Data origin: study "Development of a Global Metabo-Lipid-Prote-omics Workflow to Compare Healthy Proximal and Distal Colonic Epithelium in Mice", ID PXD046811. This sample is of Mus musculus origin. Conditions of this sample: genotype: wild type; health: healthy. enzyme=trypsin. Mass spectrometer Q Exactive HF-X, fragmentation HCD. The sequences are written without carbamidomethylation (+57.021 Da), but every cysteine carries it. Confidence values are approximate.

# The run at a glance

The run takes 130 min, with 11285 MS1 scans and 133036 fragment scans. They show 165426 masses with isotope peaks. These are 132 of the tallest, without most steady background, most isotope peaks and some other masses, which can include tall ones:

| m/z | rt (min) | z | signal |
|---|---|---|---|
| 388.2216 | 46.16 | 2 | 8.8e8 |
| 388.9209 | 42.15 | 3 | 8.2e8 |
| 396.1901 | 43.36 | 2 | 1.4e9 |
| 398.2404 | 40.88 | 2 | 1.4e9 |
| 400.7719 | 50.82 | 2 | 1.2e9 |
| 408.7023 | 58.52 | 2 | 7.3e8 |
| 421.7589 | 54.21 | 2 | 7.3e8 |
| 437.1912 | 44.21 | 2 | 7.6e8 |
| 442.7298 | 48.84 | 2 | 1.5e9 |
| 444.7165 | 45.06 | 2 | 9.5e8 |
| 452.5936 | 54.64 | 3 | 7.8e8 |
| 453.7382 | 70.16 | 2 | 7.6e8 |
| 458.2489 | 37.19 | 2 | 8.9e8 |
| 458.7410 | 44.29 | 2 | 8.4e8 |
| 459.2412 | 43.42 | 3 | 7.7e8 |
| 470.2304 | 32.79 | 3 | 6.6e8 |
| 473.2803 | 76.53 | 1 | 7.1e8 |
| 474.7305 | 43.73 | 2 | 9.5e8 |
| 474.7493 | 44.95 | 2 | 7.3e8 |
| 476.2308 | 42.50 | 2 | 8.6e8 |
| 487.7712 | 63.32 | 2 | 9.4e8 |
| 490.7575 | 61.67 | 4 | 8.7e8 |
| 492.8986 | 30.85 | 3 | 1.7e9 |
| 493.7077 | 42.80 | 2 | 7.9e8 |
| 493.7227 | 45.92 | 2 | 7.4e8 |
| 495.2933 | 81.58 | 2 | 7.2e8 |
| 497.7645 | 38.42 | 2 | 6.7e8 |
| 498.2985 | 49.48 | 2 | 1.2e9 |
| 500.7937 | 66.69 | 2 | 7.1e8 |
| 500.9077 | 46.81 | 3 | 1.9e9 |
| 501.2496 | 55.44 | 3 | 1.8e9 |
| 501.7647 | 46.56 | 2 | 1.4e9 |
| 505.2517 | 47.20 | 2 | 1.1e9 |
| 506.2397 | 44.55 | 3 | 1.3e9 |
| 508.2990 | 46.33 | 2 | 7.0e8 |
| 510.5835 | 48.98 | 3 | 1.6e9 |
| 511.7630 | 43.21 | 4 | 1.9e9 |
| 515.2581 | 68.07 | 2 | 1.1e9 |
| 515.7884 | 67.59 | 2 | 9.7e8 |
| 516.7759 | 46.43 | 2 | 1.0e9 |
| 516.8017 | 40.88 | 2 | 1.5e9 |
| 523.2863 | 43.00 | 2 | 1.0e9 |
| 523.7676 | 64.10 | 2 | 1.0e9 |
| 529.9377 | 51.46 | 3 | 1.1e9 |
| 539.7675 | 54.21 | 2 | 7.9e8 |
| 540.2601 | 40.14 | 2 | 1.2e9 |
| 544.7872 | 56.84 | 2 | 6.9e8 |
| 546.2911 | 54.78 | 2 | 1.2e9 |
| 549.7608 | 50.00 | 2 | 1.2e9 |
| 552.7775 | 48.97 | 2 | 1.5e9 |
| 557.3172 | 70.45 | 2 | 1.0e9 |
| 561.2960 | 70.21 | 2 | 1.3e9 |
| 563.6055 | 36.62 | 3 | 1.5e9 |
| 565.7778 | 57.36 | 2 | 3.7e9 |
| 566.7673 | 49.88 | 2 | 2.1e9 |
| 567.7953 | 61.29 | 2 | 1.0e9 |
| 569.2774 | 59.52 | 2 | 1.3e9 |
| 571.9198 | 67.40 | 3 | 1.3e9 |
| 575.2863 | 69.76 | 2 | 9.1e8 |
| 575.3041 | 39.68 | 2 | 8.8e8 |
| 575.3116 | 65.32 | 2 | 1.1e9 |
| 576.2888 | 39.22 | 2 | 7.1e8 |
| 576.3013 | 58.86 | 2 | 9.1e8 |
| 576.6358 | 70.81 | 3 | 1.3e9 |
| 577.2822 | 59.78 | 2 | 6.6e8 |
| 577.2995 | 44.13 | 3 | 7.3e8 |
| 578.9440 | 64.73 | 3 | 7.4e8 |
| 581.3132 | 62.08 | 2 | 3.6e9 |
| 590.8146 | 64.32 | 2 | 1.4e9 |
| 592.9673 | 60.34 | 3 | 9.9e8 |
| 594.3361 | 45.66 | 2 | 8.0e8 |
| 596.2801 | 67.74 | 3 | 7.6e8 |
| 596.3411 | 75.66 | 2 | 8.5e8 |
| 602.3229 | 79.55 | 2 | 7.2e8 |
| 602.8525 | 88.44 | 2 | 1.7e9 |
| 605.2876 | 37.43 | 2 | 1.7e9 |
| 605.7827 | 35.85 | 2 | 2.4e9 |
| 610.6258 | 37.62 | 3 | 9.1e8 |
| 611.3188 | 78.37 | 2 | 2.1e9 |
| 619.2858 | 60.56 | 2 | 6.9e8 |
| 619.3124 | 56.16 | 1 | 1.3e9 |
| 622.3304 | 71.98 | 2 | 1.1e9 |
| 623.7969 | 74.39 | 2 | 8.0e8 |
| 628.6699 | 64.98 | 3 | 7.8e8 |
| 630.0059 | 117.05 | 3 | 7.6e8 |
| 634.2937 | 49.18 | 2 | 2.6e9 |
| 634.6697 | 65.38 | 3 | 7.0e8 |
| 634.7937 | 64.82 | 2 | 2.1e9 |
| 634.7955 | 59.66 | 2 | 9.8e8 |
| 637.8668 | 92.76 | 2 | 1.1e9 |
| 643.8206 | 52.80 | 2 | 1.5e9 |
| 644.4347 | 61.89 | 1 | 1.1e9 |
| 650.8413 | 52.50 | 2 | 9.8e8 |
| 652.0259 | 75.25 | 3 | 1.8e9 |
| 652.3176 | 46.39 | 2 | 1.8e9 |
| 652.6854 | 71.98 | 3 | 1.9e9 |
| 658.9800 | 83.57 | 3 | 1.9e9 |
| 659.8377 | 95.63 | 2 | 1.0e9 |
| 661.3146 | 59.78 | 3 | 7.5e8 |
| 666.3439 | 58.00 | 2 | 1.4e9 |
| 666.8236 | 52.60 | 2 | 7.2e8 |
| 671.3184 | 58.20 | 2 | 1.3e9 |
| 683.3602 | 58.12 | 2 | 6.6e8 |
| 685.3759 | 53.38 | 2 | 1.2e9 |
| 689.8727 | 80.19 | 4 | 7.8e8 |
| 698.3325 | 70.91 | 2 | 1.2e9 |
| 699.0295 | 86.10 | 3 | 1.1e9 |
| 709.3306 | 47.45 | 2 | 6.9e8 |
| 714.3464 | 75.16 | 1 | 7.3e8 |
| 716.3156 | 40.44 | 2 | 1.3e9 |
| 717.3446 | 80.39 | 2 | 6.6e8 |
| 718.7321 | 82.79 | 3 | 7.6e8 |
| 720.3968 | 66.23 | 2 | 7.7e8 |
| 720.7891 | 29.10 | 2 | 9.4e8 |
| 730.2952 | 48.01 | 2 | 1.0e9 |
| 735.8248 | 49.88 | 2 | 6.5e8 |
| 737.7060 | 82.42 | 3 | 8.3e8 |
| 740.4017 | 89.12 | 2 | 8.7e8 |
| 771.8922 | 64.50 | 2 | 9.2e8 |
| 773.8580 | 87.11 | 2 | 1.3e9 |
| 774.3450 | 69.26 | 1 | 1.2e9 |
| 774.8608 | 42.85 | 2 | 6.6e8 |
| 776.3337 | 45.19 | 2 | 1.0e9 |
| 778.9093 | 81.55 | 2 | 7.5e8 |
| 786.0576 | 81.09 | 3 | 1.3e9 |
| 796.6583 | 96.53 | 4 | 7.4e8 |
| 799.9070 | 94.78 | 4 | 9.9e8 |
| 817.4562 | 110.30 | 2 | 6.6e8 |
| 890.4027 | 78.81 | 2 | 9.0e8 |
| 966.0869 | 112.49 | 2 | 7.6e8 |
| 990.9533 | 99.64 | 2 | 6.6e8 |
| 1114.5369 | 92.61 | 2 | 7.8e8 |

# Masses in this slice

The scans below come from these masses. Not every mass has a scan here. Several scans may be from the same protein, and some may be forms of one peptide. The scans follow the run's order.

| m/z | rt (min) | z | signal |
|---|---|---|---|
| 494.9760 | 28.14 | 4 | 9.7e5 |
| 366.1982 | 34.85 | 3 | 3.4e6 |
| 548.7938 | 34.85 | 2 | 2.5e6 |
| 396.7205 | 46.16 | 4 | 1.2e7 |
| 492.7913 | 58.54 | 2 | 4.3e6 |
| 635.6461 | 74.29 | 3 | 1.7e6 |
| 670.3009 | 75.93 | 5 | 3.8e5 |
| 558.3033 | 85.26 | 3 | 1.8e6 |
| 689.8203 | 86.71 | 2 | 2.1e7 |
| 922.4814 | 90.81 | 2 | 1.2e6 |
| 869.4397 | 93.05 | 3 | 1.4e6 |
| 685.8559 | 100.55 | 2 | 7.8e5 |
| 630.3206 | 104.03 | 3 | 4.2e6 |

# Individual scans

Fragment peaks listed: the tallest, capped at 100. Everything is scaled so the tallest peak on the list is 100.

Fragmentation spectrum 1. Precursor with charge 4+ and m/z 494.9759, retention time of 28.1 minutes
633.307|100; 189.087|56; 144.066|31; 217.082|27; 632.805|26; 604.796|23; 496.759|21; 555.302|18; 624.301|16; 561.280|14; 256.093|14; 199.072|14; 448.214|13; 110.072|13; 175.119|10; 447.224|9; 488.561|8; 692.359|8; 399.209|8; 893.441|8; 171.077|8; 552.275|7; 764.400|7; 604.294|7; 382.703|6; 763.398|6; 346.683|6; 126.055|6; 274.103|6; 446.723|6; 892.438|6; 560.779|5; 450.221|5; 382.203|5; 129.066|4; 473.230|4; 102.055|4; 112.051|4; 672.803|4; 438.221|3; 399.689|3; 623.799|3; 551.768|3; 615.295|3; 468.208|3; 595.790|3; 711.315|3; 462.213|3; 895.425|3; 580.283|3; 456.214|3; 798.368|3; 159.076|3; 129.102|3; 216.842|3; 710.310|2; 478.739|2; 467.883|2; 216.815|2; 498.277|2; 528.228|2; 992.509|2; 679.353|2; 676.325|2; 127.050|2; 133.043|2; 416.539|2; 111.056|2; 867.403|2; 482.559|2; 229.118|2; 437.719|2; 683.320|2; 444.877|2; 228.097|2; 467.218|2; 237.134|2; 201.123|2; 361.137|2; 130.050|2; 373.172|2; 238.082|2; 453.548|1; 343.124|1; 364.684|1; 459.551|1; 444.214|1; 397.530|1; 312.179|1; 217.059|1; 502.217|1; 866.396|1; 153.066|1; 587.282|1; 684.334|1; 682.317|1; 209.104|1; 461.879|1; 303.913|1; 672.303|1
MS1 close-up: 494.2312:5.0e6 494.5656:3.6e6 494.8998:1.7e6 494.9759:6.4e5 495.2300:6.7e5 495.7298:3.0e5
Call: VHQGTGVNECPPCAHSAR
Reliability: 90%
Competing matches: -
Ions assigned: 102.055 -> imm. E, 110.072 -> imm. H, 133.043 -> imm. C(cam), 175.119 -> y1, 237.134 -> b2, 399.689 -> y7^2, 448.214 -> y8^2, 528.228 -> y9^2, 580.283 -> b6, 679.353 -> b7, 798.368 -> y7, 895.425 -> y8

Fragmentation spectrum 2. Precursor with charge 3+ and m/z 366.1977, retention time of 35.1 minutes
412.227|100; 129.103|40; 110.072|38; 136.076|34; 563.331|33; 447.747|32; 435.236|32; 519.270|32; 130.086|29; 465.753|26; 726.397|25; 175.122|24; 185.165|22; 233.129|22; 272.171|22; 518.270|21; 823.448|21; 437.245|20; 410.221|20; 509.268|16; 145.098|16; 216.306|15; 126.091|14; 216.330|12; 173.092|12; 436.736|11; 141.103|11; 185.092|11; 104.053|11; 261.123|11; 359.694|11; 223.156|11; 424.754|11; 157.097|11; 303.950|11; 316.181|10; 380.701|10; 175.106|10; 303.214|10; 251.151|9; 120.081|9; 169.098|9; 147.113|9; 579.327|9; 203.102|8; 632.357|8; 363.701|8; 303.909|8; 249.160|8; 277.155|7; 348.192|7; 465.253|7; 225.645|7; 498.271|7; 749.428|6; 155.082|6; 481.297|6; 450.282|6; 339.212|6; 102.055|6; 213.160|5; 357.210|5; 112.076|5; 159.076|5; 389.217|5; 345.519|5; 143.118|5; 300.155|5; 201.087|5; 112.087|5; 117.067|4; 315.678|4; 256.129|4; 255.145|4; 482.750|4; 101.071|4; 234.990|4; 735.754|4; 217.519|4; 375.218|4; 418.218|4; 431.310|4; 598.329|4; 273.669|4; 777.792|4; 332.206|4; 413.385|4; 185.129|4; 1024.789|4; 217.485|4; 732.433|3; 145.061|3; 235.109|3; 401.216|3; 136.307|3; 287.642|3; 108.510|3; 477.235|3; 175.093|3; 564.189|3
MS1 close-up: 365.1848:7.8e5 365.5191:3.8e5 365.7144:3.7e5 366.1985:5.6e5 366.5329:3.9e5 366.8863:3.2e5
Call: TTAPYKYPR
Reliability: 99%
Competing matches: -
Ions assigned: 112.087 -> imm. R-NH3, 136.076 -> imm. Y, 175.106 -> a2, 175.122 -> y1, 185.092 -> b2-H2O, 203.102 -> b2, 255.145 -> y2-NH3, 256.129 -> b3-H2O, 272.171 -> y2, 363.701 -> y5^2, 389.217 -> PYK internal, 412.227 -> y6^2, 435.236 -> y3, 447.747 -> y7^2, 498.271 -> y8^2, 563.331 -> y4, 726.397 -> y5, 823.448 -> y6

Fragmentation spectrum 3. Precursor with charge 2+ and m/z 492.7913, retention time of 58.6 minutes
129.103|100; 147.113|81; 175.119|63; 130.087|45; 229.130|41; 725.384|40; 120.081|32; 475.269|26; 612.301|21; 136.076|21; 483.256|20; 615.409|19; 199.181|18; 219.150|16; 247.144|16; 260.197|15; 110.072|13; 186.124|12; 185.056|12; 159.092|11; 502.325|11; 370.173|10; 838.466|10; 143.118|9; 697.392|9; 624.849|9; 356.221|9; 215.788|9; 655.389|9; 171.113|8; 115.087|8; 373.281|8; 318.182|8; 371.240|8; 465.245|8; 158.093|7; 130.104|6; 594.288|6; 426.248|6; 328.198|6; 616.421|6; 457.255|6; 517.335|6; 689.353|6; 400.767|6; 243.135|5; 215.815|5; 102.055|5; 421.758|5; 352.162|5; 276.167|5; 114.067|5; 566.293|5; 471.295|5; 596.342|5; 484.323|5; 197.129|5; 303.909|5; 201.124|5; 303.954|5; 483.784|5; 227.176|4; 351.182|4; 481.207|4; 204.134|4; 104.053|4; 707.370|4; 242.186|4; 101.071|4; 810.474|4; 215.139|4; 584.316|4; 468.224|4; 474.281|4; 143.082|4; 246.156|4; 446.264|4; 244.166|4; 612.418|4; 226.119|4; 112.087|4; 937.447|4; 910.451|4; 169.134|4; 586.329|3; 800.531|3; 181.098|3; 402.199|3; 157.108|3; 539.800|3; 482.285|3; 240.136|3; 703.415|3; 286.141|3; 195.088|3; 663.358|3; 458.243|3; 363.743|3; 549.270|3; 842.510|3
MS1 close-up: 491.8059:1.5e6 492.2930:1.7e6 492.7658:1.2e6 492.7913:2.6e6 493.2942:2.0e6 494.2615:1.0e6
Call: SN(-nh3)GKIELIK
Reliability: 75%
Competing matches: -
Ions assigned: 102.055 -> imm. E, 129.103 -> y1-H2O, 130.087 -> y1-NH3, 130.104 -> y1-H2O+i, 147.113 -> y1, 185.056 -> b2, 242.186 -> y2-H2O, 260.197 -> y2, 352.162 -> b4-H2O, 356.221 -> IEL internal, 363.743 -> y6-NH3^2, 370.173 -> b4, 373.281 -> y3, 400.767 -> y7^2, 465.245 -> b5-H2O, 483.256 -> b5, 483.784 -> precursor-H2O^2, 502.325 -> y4, 594.288 -> b6-H2O, 612.301 -> b6, 615.409 -> y5, 697.392 -> a7, 707.370 -> b7-H2O, 725.384 -> b7, 800.531 -> y7, 810.474 -> a8, 838.466 -> b8

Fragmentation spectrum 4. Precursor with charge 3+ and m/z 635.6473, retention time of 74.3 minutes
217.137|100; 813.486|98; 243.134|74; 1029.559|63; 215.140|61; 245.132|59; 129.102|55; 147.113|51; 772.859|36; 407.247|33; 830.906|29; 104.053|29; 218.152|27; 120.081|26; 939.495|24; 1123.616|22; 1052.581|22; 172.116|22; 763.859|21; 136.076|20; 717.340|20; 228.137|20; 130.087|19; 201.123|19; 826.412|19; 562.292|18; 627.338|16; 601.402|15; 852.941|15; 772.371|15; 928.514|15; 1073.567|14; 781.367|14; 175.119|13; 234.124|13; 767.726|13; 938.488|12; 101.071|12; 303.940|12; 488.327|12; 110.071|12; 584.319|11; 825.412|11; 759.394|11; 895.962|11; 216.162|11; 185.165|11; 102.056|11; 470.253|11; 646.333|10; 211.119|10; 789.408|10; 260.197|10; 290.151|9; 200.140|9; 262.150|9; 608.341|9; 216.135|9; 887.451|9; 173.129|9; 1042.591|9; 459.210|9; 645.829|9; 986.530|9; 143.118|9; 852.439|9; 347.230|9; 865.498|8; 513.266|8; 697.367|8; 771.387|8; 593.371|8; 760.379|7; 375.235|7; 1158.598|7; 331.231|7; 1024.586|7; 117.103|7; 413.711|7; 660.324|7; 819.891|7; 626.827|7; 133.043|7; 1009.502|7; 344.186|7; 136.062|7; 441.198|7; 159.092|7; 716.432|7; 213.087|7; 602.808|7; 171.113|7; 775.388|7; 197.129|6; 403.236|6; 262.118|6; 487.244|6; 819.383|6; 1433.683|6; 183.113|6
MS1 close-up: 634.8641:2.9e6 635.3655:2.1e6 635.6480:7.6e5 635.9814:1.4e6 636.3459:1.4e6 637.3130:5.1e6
Call: MLVQNDMSSYKFNSLK
Reliability: 99%
Competing matches: -
Ions assigned: 101.071 -> imm. Q, 104.053 -> imm. M, 120.081 -> imm. F, 129.102 -> y1-H2O, 130.087 -> y1-NH3, 136.076 -> imm. Y, 147.113 -> y1, 217.137 -> a2, 245.132 -> b2, 260.197 -> y2, 347.230 -> y3, 602.808 -> y10^2, 608.341 -> y5, 660.324 -> y11^2, 717.340 -> y12^2, 772.371 -> y13-H2O^2, 772.859 -> y13-NH3^2, 781.367 -> y13^2, 830.906 -> y14^2, 887.451 -> y15^2, 986.530 -> y8, 1073.567 -> y9, 1433.683 -> y12

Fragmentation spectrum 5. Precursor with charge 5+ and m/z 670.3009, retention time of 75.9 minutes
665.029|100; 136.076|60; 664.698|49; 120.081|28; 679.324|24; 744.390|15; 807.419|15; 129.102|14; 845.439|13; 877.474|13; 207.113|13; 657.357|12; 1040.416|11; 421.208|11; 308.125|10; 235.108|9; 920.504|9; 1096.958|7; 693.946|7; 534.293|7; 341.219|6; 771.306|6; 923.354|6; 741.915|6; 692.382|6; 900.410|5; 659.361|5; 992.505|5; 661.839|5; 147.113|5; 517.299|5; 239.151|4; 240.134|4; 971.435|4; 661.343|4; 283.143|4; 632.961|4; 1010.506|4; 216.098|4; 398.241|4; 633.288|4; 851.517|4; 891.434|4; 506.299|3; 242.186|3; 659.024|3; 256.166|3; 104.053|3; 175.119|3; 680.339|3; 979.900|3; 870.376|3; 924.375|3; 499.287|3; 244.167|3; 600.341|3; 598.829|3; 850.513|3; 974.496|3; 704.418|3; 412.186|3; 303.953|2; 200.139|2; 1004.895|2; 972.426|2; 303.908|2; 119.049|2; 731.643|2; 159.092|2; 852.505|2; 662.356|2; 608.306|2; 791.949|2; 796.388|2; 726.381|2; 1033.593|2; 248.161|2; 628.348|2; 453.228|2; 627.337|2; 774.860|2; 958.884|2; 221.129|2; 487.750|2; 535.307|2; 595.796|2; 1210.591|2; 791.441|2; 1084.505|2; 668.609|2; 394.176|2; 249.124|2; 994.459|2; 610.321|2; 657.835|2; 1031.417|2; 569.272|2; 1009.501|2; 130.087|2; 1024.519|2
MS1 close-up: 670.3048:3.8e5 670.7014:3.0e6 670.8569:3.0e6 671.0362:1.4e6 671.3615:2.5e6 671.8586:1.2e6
Call: YASDSHTCVDTKHDEMMAIYFTSGTTGPPK
Reliability: 90%
Competing matches: -
Ions assigned: 104.053 -> imm. M, 120.081 -> imm. F, 129.102 -> y1-H2O, 130.087 -> y1-NH3, 136.076 -> imm. Y, 147.113 -> y1, 207.113 -> a2, 235.108 -> b2, 244.167 -> y2, 341.219 -> y3, 394.176 -> YFT-H2O internal, 398.241 -> y4, 412.186 -> YFT internal, 487.750 -> y10-H2O^2, 499.287 -> y5, 600.341 -> y6, 657.357 -> y7, 661.343 -> y13-H2O^2, 661.839 -> y13-NH3^2, 693.946 -> b18^3, 726.381 -> y8-H2O, 731.643 -> b19^3, 744.390 -> y8, 845.439 -> y9, 974.496 -> y10-H2O, 992.505 -> y10, 1004.895 -> b17^2, 1031.417 -> b18-H2O^2, 1040.416 -> b18^2, 1096.958 -> b19^2
Probably co-isolated: SGYLLKPEFMR (2+), giving 175.119 -> y1, 308.125 -> b3, 421.208 -> b4, 453.228 -> y3, 534.293 -> b5, 679.324 -> y5, 807.419 -> y6, 920.504 -> y7, 1033.593 -> y8

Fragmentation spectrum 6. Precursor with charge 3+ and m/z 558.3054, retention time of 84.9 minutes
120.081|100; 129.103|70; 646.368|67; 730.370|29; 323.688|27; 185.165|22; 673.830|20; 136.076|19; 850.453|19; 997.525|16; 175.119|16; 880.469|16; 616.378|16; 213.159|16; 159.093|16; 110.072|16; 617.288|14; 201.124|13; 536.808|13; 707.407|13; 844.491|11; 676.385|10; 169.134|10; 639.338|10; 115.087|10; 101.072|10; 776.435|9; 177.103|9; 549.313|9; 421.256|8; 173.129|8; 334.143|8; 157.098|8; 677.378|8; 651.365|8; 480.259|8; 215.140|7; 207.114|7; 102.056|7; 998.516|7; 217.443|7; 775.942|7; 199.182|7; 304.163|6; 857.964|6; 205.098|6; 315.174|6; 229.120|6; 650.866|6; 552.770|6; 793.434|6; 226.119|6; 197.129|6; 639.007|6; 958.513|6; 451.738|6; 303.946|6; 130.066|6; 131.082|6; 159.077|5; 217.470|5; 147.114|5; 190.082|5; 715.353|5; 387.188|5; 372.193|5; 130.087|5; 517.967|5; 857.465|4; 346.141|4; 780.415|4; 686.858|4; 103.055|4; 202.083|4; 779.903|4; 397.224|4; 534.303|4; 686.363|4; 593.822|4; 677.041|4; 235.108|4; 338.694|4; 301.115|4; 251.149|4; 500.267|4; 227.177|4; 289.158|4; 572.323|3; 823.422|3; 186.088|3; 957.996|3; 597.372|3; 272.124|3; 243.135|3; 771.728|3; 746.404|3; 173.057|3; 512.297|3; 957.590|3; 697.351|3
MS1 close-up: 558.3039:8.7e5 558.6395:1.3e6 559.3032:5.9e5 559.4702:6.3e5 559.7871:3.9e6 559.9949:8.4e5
Call: KHVDPVFGFPQFVR
Reliability: 99%
Competing matches: -
Ions assigned: 101.072 -> imm. Q, 110.072 -> imm. H, 120.081 -> imm. F, 175.119 -> y1, 289.158 -> b5^2, 315.174 -> y5-NH3^2, 323.688 -> y5^2, 338.694 -> b6^2, 397.224 -> y6^2, 421.256 -> y3, 480.259 -> b4, 549.313 -> y4, 646.368 -> y5, 676.385 -> b6, 793.434 -> y6, 850.453 -> y7, 880.469 -> b8, 997.525 -> y8

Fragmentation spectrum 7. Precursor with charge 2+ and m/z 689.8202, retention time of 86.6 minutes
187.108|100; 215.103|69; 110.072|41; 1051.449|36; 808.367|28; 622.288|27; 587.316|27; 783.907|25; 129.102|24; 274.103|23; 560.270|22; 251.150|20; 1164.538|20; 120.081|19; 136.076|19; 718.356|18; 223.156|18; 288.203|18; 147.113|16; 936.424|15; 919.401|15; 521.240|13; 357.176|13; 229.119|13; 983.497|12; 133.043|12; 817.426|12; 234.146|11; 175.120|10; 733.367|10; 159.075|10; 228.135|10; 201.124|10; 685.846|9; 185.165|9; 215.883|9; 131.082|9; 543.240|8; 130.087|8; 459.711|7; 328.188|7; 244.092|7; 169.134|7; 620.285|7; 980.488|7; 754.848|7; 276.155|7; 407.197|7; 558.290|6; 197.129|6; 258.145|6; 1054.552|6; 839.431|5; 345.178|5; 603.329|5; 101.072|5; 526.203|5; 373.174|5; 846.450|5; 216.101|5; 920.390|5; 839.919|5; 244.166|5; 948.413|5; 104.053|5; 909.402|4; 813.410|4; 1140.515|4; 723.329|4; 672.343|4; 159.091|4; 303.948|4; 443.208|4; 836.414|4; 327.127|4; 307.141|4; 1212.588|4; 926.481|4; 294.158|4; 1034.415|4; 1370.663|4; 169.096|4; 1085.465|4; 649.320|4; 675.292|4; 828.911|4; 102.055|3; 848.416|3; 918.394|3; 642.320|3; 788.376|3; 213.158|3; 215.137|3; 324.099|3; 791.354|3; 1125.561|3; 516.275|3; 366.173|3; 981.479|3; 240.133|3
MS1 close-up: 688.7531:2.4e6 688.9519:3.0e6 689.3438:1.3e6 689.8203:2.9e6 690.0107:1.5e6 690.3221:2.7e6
Call: DVLDQWTNMEK
Reliability: 99%
Competing matches: -
Ions assigned: 101.072 -> imm. Q, 102.055 -> imm. E, 104.053 -> imm. M, 129.102 -> y1-H2O, 130.087 -> y1-NH3, 147.113 -> y1, 159.091 -> imm. W, 187.108 -> a2, 215.103 -> b2, 258.145 -> y2-H2O, 276.155 -> y2, 328.188 -> b3, 357.176 -> LDQ internal, 407.197 -> y3, 459.711 -> y7-H2O^2, 521.240 -> y4, 622.288 -> y5, 808.367 -> y6, 919.401 -> y7-NH3, 936.424 -> y7, 1051.449 -> y8, 1085.465 -> b9-H2O, 1164.538 -> y9

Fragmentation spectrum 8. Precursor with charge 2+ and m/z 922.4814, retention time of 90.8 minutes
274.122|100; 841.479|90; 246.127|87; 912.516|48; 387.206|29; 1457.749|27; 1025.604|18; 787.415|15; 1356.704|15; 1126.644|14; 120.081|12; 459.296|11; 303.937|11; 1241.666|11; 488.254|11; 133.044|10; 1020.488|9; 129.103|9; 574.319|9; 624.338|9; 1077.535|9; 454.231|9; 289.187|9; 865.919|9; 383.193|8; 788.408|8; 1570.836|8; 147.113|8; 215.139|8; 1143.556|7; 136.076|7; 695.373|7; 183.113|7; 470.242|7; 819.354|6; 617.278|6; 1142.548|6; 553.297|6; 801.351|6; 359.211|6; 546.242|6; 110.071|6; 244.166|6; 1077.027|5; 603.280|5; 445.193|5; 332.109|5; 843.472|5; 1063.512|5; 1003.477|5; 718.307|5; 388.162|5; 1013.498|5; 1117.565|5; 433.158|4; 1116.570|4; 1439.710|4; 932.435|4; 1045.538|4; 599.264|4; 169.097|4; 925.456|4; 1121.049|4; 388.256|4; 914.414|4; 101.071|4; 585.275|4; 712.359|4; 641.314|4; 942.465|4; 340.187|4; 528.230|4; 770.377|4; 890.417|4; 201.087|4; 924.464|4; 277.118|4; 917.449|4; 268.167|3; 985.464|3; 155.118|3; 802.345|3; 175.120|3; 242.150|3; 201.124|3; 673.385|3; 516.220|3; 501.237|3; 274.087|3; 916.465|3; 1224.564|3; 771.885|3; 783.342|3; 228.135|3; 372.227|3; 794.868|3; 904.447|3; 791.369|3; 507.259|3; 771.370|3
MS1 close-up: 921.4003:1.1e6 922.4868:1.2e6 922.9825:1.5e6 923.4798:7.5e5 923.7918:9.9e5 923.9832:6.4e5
Call: CIITDDTLAPAVDAVAAK
Reliability: 99%
Competing matches: -
Ions assigned: 129.103 -> y1-H2O, 133.044 -> a1, 147.113 -> y1, 169.097 -> AP internal, 201.124 -> y2-NH3, 215.139 -> IT internal, 242.150 -> AVA internal, 246.127 -> a2, 268.167 -> PAV internal, 274.122 -> b2, 289.187 -> y3, 332.109 -> TDD internal, 359.211 -> a3, 383.193 -> PAVD internal, 387.206 -> b3, 388.256 -> y4, 433.158 -> TDDT internal, 445.193 -> ITDD internal, 454.231 -> PAVDA internal, 459.296 -> y5, 470.242 -> b4-H2O, 488.254 -> b4, 553.297 -> PAVDAV internal, 574.319 -> y6, 585.275 -> b5-H2O, 603.280 -> b5, 673.385 -> y7, 718.307 -> b6, 801.351 -> b7-H2O, 819.354 -> b7, 841.479 -> y9, 904.447 -> a8, 912.516 -> y10, 932.435 -> b8, 985.464 -> b9-H2O, 1003.477 -> b9, 1025.604 -> y11, 1126.644 -> y12, 1241.666 -> y13, 1356.704 -> y14, 1457.749 -> y15, 1570.836 -> y16

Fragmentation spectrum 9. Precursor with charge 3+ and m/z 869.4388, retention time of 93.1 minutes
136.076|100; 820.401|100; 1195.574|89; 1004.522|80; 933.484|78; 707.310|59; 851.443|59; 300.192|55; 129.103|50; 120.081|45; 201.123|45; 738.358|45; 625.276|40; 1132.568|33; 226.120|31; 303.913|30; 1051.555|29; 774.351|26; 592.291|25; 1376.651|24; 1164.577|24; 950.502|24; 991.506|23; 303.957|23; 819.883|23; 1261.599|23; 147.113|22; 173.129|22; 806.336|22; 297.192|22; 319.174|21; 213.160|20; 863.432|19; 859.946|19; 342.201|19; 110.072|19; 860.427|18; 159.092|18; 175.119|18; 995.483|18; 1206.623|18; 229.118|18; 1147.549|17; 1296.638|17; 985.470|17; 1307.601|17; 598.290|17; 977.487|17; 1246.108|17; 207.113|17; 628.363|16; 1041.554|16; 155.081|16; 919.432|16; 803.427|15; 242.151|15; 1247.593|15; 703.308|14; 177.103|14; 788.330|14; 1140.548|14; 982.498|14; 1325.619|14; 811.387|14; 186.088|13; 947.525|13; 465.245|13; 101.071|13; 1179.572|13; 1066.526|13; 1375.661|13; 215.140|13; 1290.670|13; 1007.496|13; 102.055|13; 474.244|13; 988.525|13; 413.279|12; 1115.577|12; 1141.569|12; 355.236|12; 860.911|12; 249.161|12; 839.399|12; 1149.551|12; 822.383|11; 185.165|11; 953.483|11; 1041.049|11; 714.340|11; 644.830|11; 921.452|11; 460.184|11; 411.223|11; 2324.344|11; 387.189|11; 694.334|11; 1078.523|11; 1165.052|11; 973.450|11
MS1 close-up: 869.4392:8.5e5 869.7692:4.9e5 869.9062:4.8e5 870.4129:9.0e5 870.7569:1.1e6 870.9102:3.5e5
Call: KTGLDIYEGYGQTETVLICGNFK
Reliability: 90%
Competing matches: -
Ions assigned: 101.071 -> imm. Q, 102.055 -> imm. E, 120.081 -> imm. F, 129.103 -> y1-H2O, 136.076 -> imm. Y, 147.113 -> y1, 342.201 -> LDI internal, 387.189 -> TGLD internal, 465.245 -> y4, 625.276 -> y5, 628.363 -> b6, 738.358 -> y6, 819.883 -> b15-H2O^2, 851.443 -> y7, 863.432 -> precursor-H2O^3, 933.484 -> y8-NH3, 950.502 -> y8, 977.487 -> b9, 982.498 -> b18-H2O^2, 991.506 -> b18^2, 1051.555 -> y9, 1140.548 -> b10, 1179.572 -> b11-H2O, 1307.601 -> b12-H2O, 1325.619 -> b12

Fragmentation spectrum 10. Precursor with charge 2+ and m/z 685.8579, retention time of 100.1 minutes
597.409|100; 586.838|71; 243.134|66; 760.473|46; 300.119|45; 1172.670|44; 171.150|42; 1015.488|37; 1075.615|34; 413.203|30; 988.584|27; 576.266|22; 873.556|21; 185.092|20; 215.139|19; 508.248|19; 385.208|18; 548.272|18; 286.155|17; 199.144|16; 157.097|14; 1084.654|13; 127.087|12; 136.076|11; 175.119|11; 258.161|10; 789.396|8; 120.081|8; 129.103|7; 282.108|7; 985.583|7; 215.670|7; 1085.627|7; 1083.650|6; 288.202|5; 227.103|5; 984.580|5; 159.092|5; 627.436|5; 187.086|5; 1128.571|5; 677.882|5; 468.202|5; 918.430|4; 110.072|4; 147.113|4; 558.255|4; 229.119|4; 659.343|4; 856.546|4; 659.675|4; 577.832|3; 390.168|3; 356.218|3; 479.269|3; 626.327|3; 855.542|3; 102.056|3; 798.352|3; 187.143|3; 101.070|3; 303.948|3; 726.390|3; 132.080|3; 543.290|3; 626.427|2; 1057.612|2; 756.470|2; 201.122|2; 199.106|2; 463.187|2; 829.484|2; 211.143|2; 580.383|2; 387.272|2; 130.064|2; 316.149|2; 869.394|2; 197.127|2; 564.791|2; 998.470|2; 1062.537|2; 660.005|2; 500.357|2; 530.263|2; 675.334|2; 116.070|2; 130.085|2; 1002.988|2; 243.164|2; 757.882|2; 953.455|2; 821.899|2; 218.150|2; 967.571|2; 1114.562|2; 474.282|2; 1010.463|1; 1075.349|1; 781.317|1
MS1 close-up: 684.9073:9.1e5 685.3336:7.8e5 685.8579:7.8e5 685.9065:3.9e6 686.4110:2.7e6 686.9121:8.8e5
Call: IEIPEYFNFAK
Reliability: 90%
Competing matches: -
Ions assigned: 102.056 -> imm. E, 120.081 -> imm. F, 129.103 -> y1-H2O, 130.085 -> y1-NH3, 136.076 -> imm. Y, 147.113 -> y1, 201.122 -> y2-NH3, 215.139 -> a2, 218.150 -> y2, 243.134 -> b2, 356.218 -> b3, 508.248 -> y8^2, 564.791 -> y9^2, 626.327 -> y5, 789.396 -> y6, 918.430 -> y7, 998.470 -> y8-NH3, 1015.488 -> y8, 1128.571 -> y9

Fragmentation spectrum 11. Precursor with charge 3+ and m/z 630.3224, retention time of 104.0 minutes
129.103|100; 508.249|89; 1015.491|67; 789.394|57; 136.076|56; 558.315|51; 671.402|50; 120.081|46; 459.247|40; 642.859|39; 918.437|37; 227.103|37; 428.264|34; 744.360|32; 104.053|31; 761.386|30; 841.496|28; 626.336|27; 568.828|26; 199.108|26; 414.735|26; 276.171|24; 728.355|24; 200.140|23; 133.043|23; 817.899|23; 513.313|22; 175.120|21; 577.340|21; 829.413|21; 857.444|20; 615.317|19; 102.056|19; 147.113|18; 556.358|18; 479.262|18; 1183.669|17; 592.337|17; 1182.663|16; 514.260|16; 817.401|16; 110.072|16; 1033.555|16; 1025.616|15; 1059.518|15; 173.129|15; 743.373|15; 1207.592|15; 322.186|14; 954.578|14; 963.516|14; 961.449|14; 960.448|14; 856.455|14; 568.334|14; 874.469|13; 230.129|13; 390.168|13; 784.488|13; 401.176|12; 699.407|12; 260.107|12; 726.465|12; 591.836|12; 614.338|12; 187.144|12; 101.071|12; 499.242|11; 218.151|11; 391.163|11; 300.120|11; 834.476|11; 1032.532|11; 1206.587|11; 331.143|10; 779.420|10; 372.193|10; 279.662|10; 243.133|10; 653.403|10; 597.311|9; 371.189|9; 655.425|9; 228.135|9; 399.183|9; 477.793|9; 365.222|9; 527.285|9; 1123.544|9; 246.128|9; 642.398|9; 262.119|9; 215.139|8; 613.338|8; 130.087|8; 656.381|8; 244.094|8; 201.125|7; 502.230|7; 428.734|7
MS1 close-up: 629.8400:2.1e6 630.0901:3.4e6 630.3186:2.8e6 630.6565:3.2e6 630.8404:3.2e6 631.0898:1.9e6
Compared with scan 10, the neutral mass is about 518.24 Da heavier. Recurring here: scan 10's y1, y2, y5, y6, y7, y8 and y8^2. Shifted by that mass: scan 10's b2 to 761.386 (b6 here), b3 to 874.469 (b7 here).
Call: QDFKIEIPEYFNFAK
Reliability: 99%
Competing matches: -
Ions assigned: 101.071 -> a1, 102.056 -> imm. E, 120.081 -> imm. F, 129.103 -> y1-H2O, 130.087 -> y1-NH3, 136.076 -> imm. Y, 147.113 -> y1, 200.140 -> y2-H2O, 201.125 -> y2-NH3, 218.151 -> y2, 244.094 -> b2, 365.222 -> y3, 372.193 -> b6-H2O^2, 390.168 -> PEY internal, 391.163 -> b3, 428.734 -> b7-H2O^2, 479.262 -> y4, 499.242 -> y8-H2O^2, 502.230 -> b4-NH3, 508.249 -> y8^2, 615.317 -> b5-NH3, 626.336 -> y5, 743.373 -> b6-H2O, 744.360 -> b6-NH3, 761.386 -> b6, 789.394 -> y6, 856.455 -> b7-H2O, 857.444 -> b7-NH3, 874.469 -> b7, 918.437 -> y7, 1015.491 -> y8
Probably co-isolated: KLVQTTYECLMQAIDAVKPGVR (4+), giving 175.120 -> y1, 428.264 -> y4, 556.358 -> y5, 655.425 -> y6, 726.465 -> y7, 834.476 -> b7, 841.496 -> y8, 954.578 -> y9, 963.516 -> b8, 1025.616 -> y10, 1123.544 -> b9

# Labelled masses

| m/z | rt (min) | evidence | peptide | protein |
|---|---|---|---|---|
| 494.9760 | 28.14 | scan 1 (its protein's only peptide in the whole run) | VHQGTGVNECPPCAHSAR | Col16a1 (rests on one peptide) |
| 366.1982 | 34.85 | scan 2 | TTAPYKYPR | Acsm3 |
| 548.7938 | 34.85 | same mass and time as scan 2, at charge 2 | TTAPYKYPR | Acsm3 |
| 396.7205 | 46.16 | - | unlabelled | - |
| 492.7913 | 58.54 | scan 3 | SN(-nh3)GKIELIK (uncertain) | Eif3b, if the peptide is right |
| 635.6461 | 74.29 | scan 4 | MLVQNDMSSYKFNSLK | Acsm3 |
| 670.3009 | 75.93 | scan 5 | YASDSHTCVDTKHDEMMAIYFTSGTTGPPK | Acsm3 |
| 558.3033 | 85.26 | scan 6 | KHVDPVFGFPQFVR | Rnaseh2a |
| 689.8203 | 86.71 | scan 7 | DVLDQWTNMEK | Acsm3 |
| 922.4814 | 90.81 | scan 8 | CIITDDTLAPAVDAVAAK | Acsm3 |
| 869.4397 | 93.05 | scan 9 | KTGLDIYEGYGQTETVLICGNFK | Acsm3 |
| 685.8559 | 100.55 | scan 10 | IEIPEYFNFAK | Acsm3 |
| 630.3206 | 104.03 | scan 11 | QDFKIEIPEYFNFAK | Acsm3 |

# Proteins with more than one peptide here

- Scans 2, 4, 5, 7, 8, 9, 10 and 11: 8 peptides of Acyl-coenzyme A synthetase ACSM3, mitochondrial (Acsm3, Q3UNX5). These scans cover residues 42-67, 164-181, 208-237, 326-341, 361-383 and 543-551 of its 580 residues.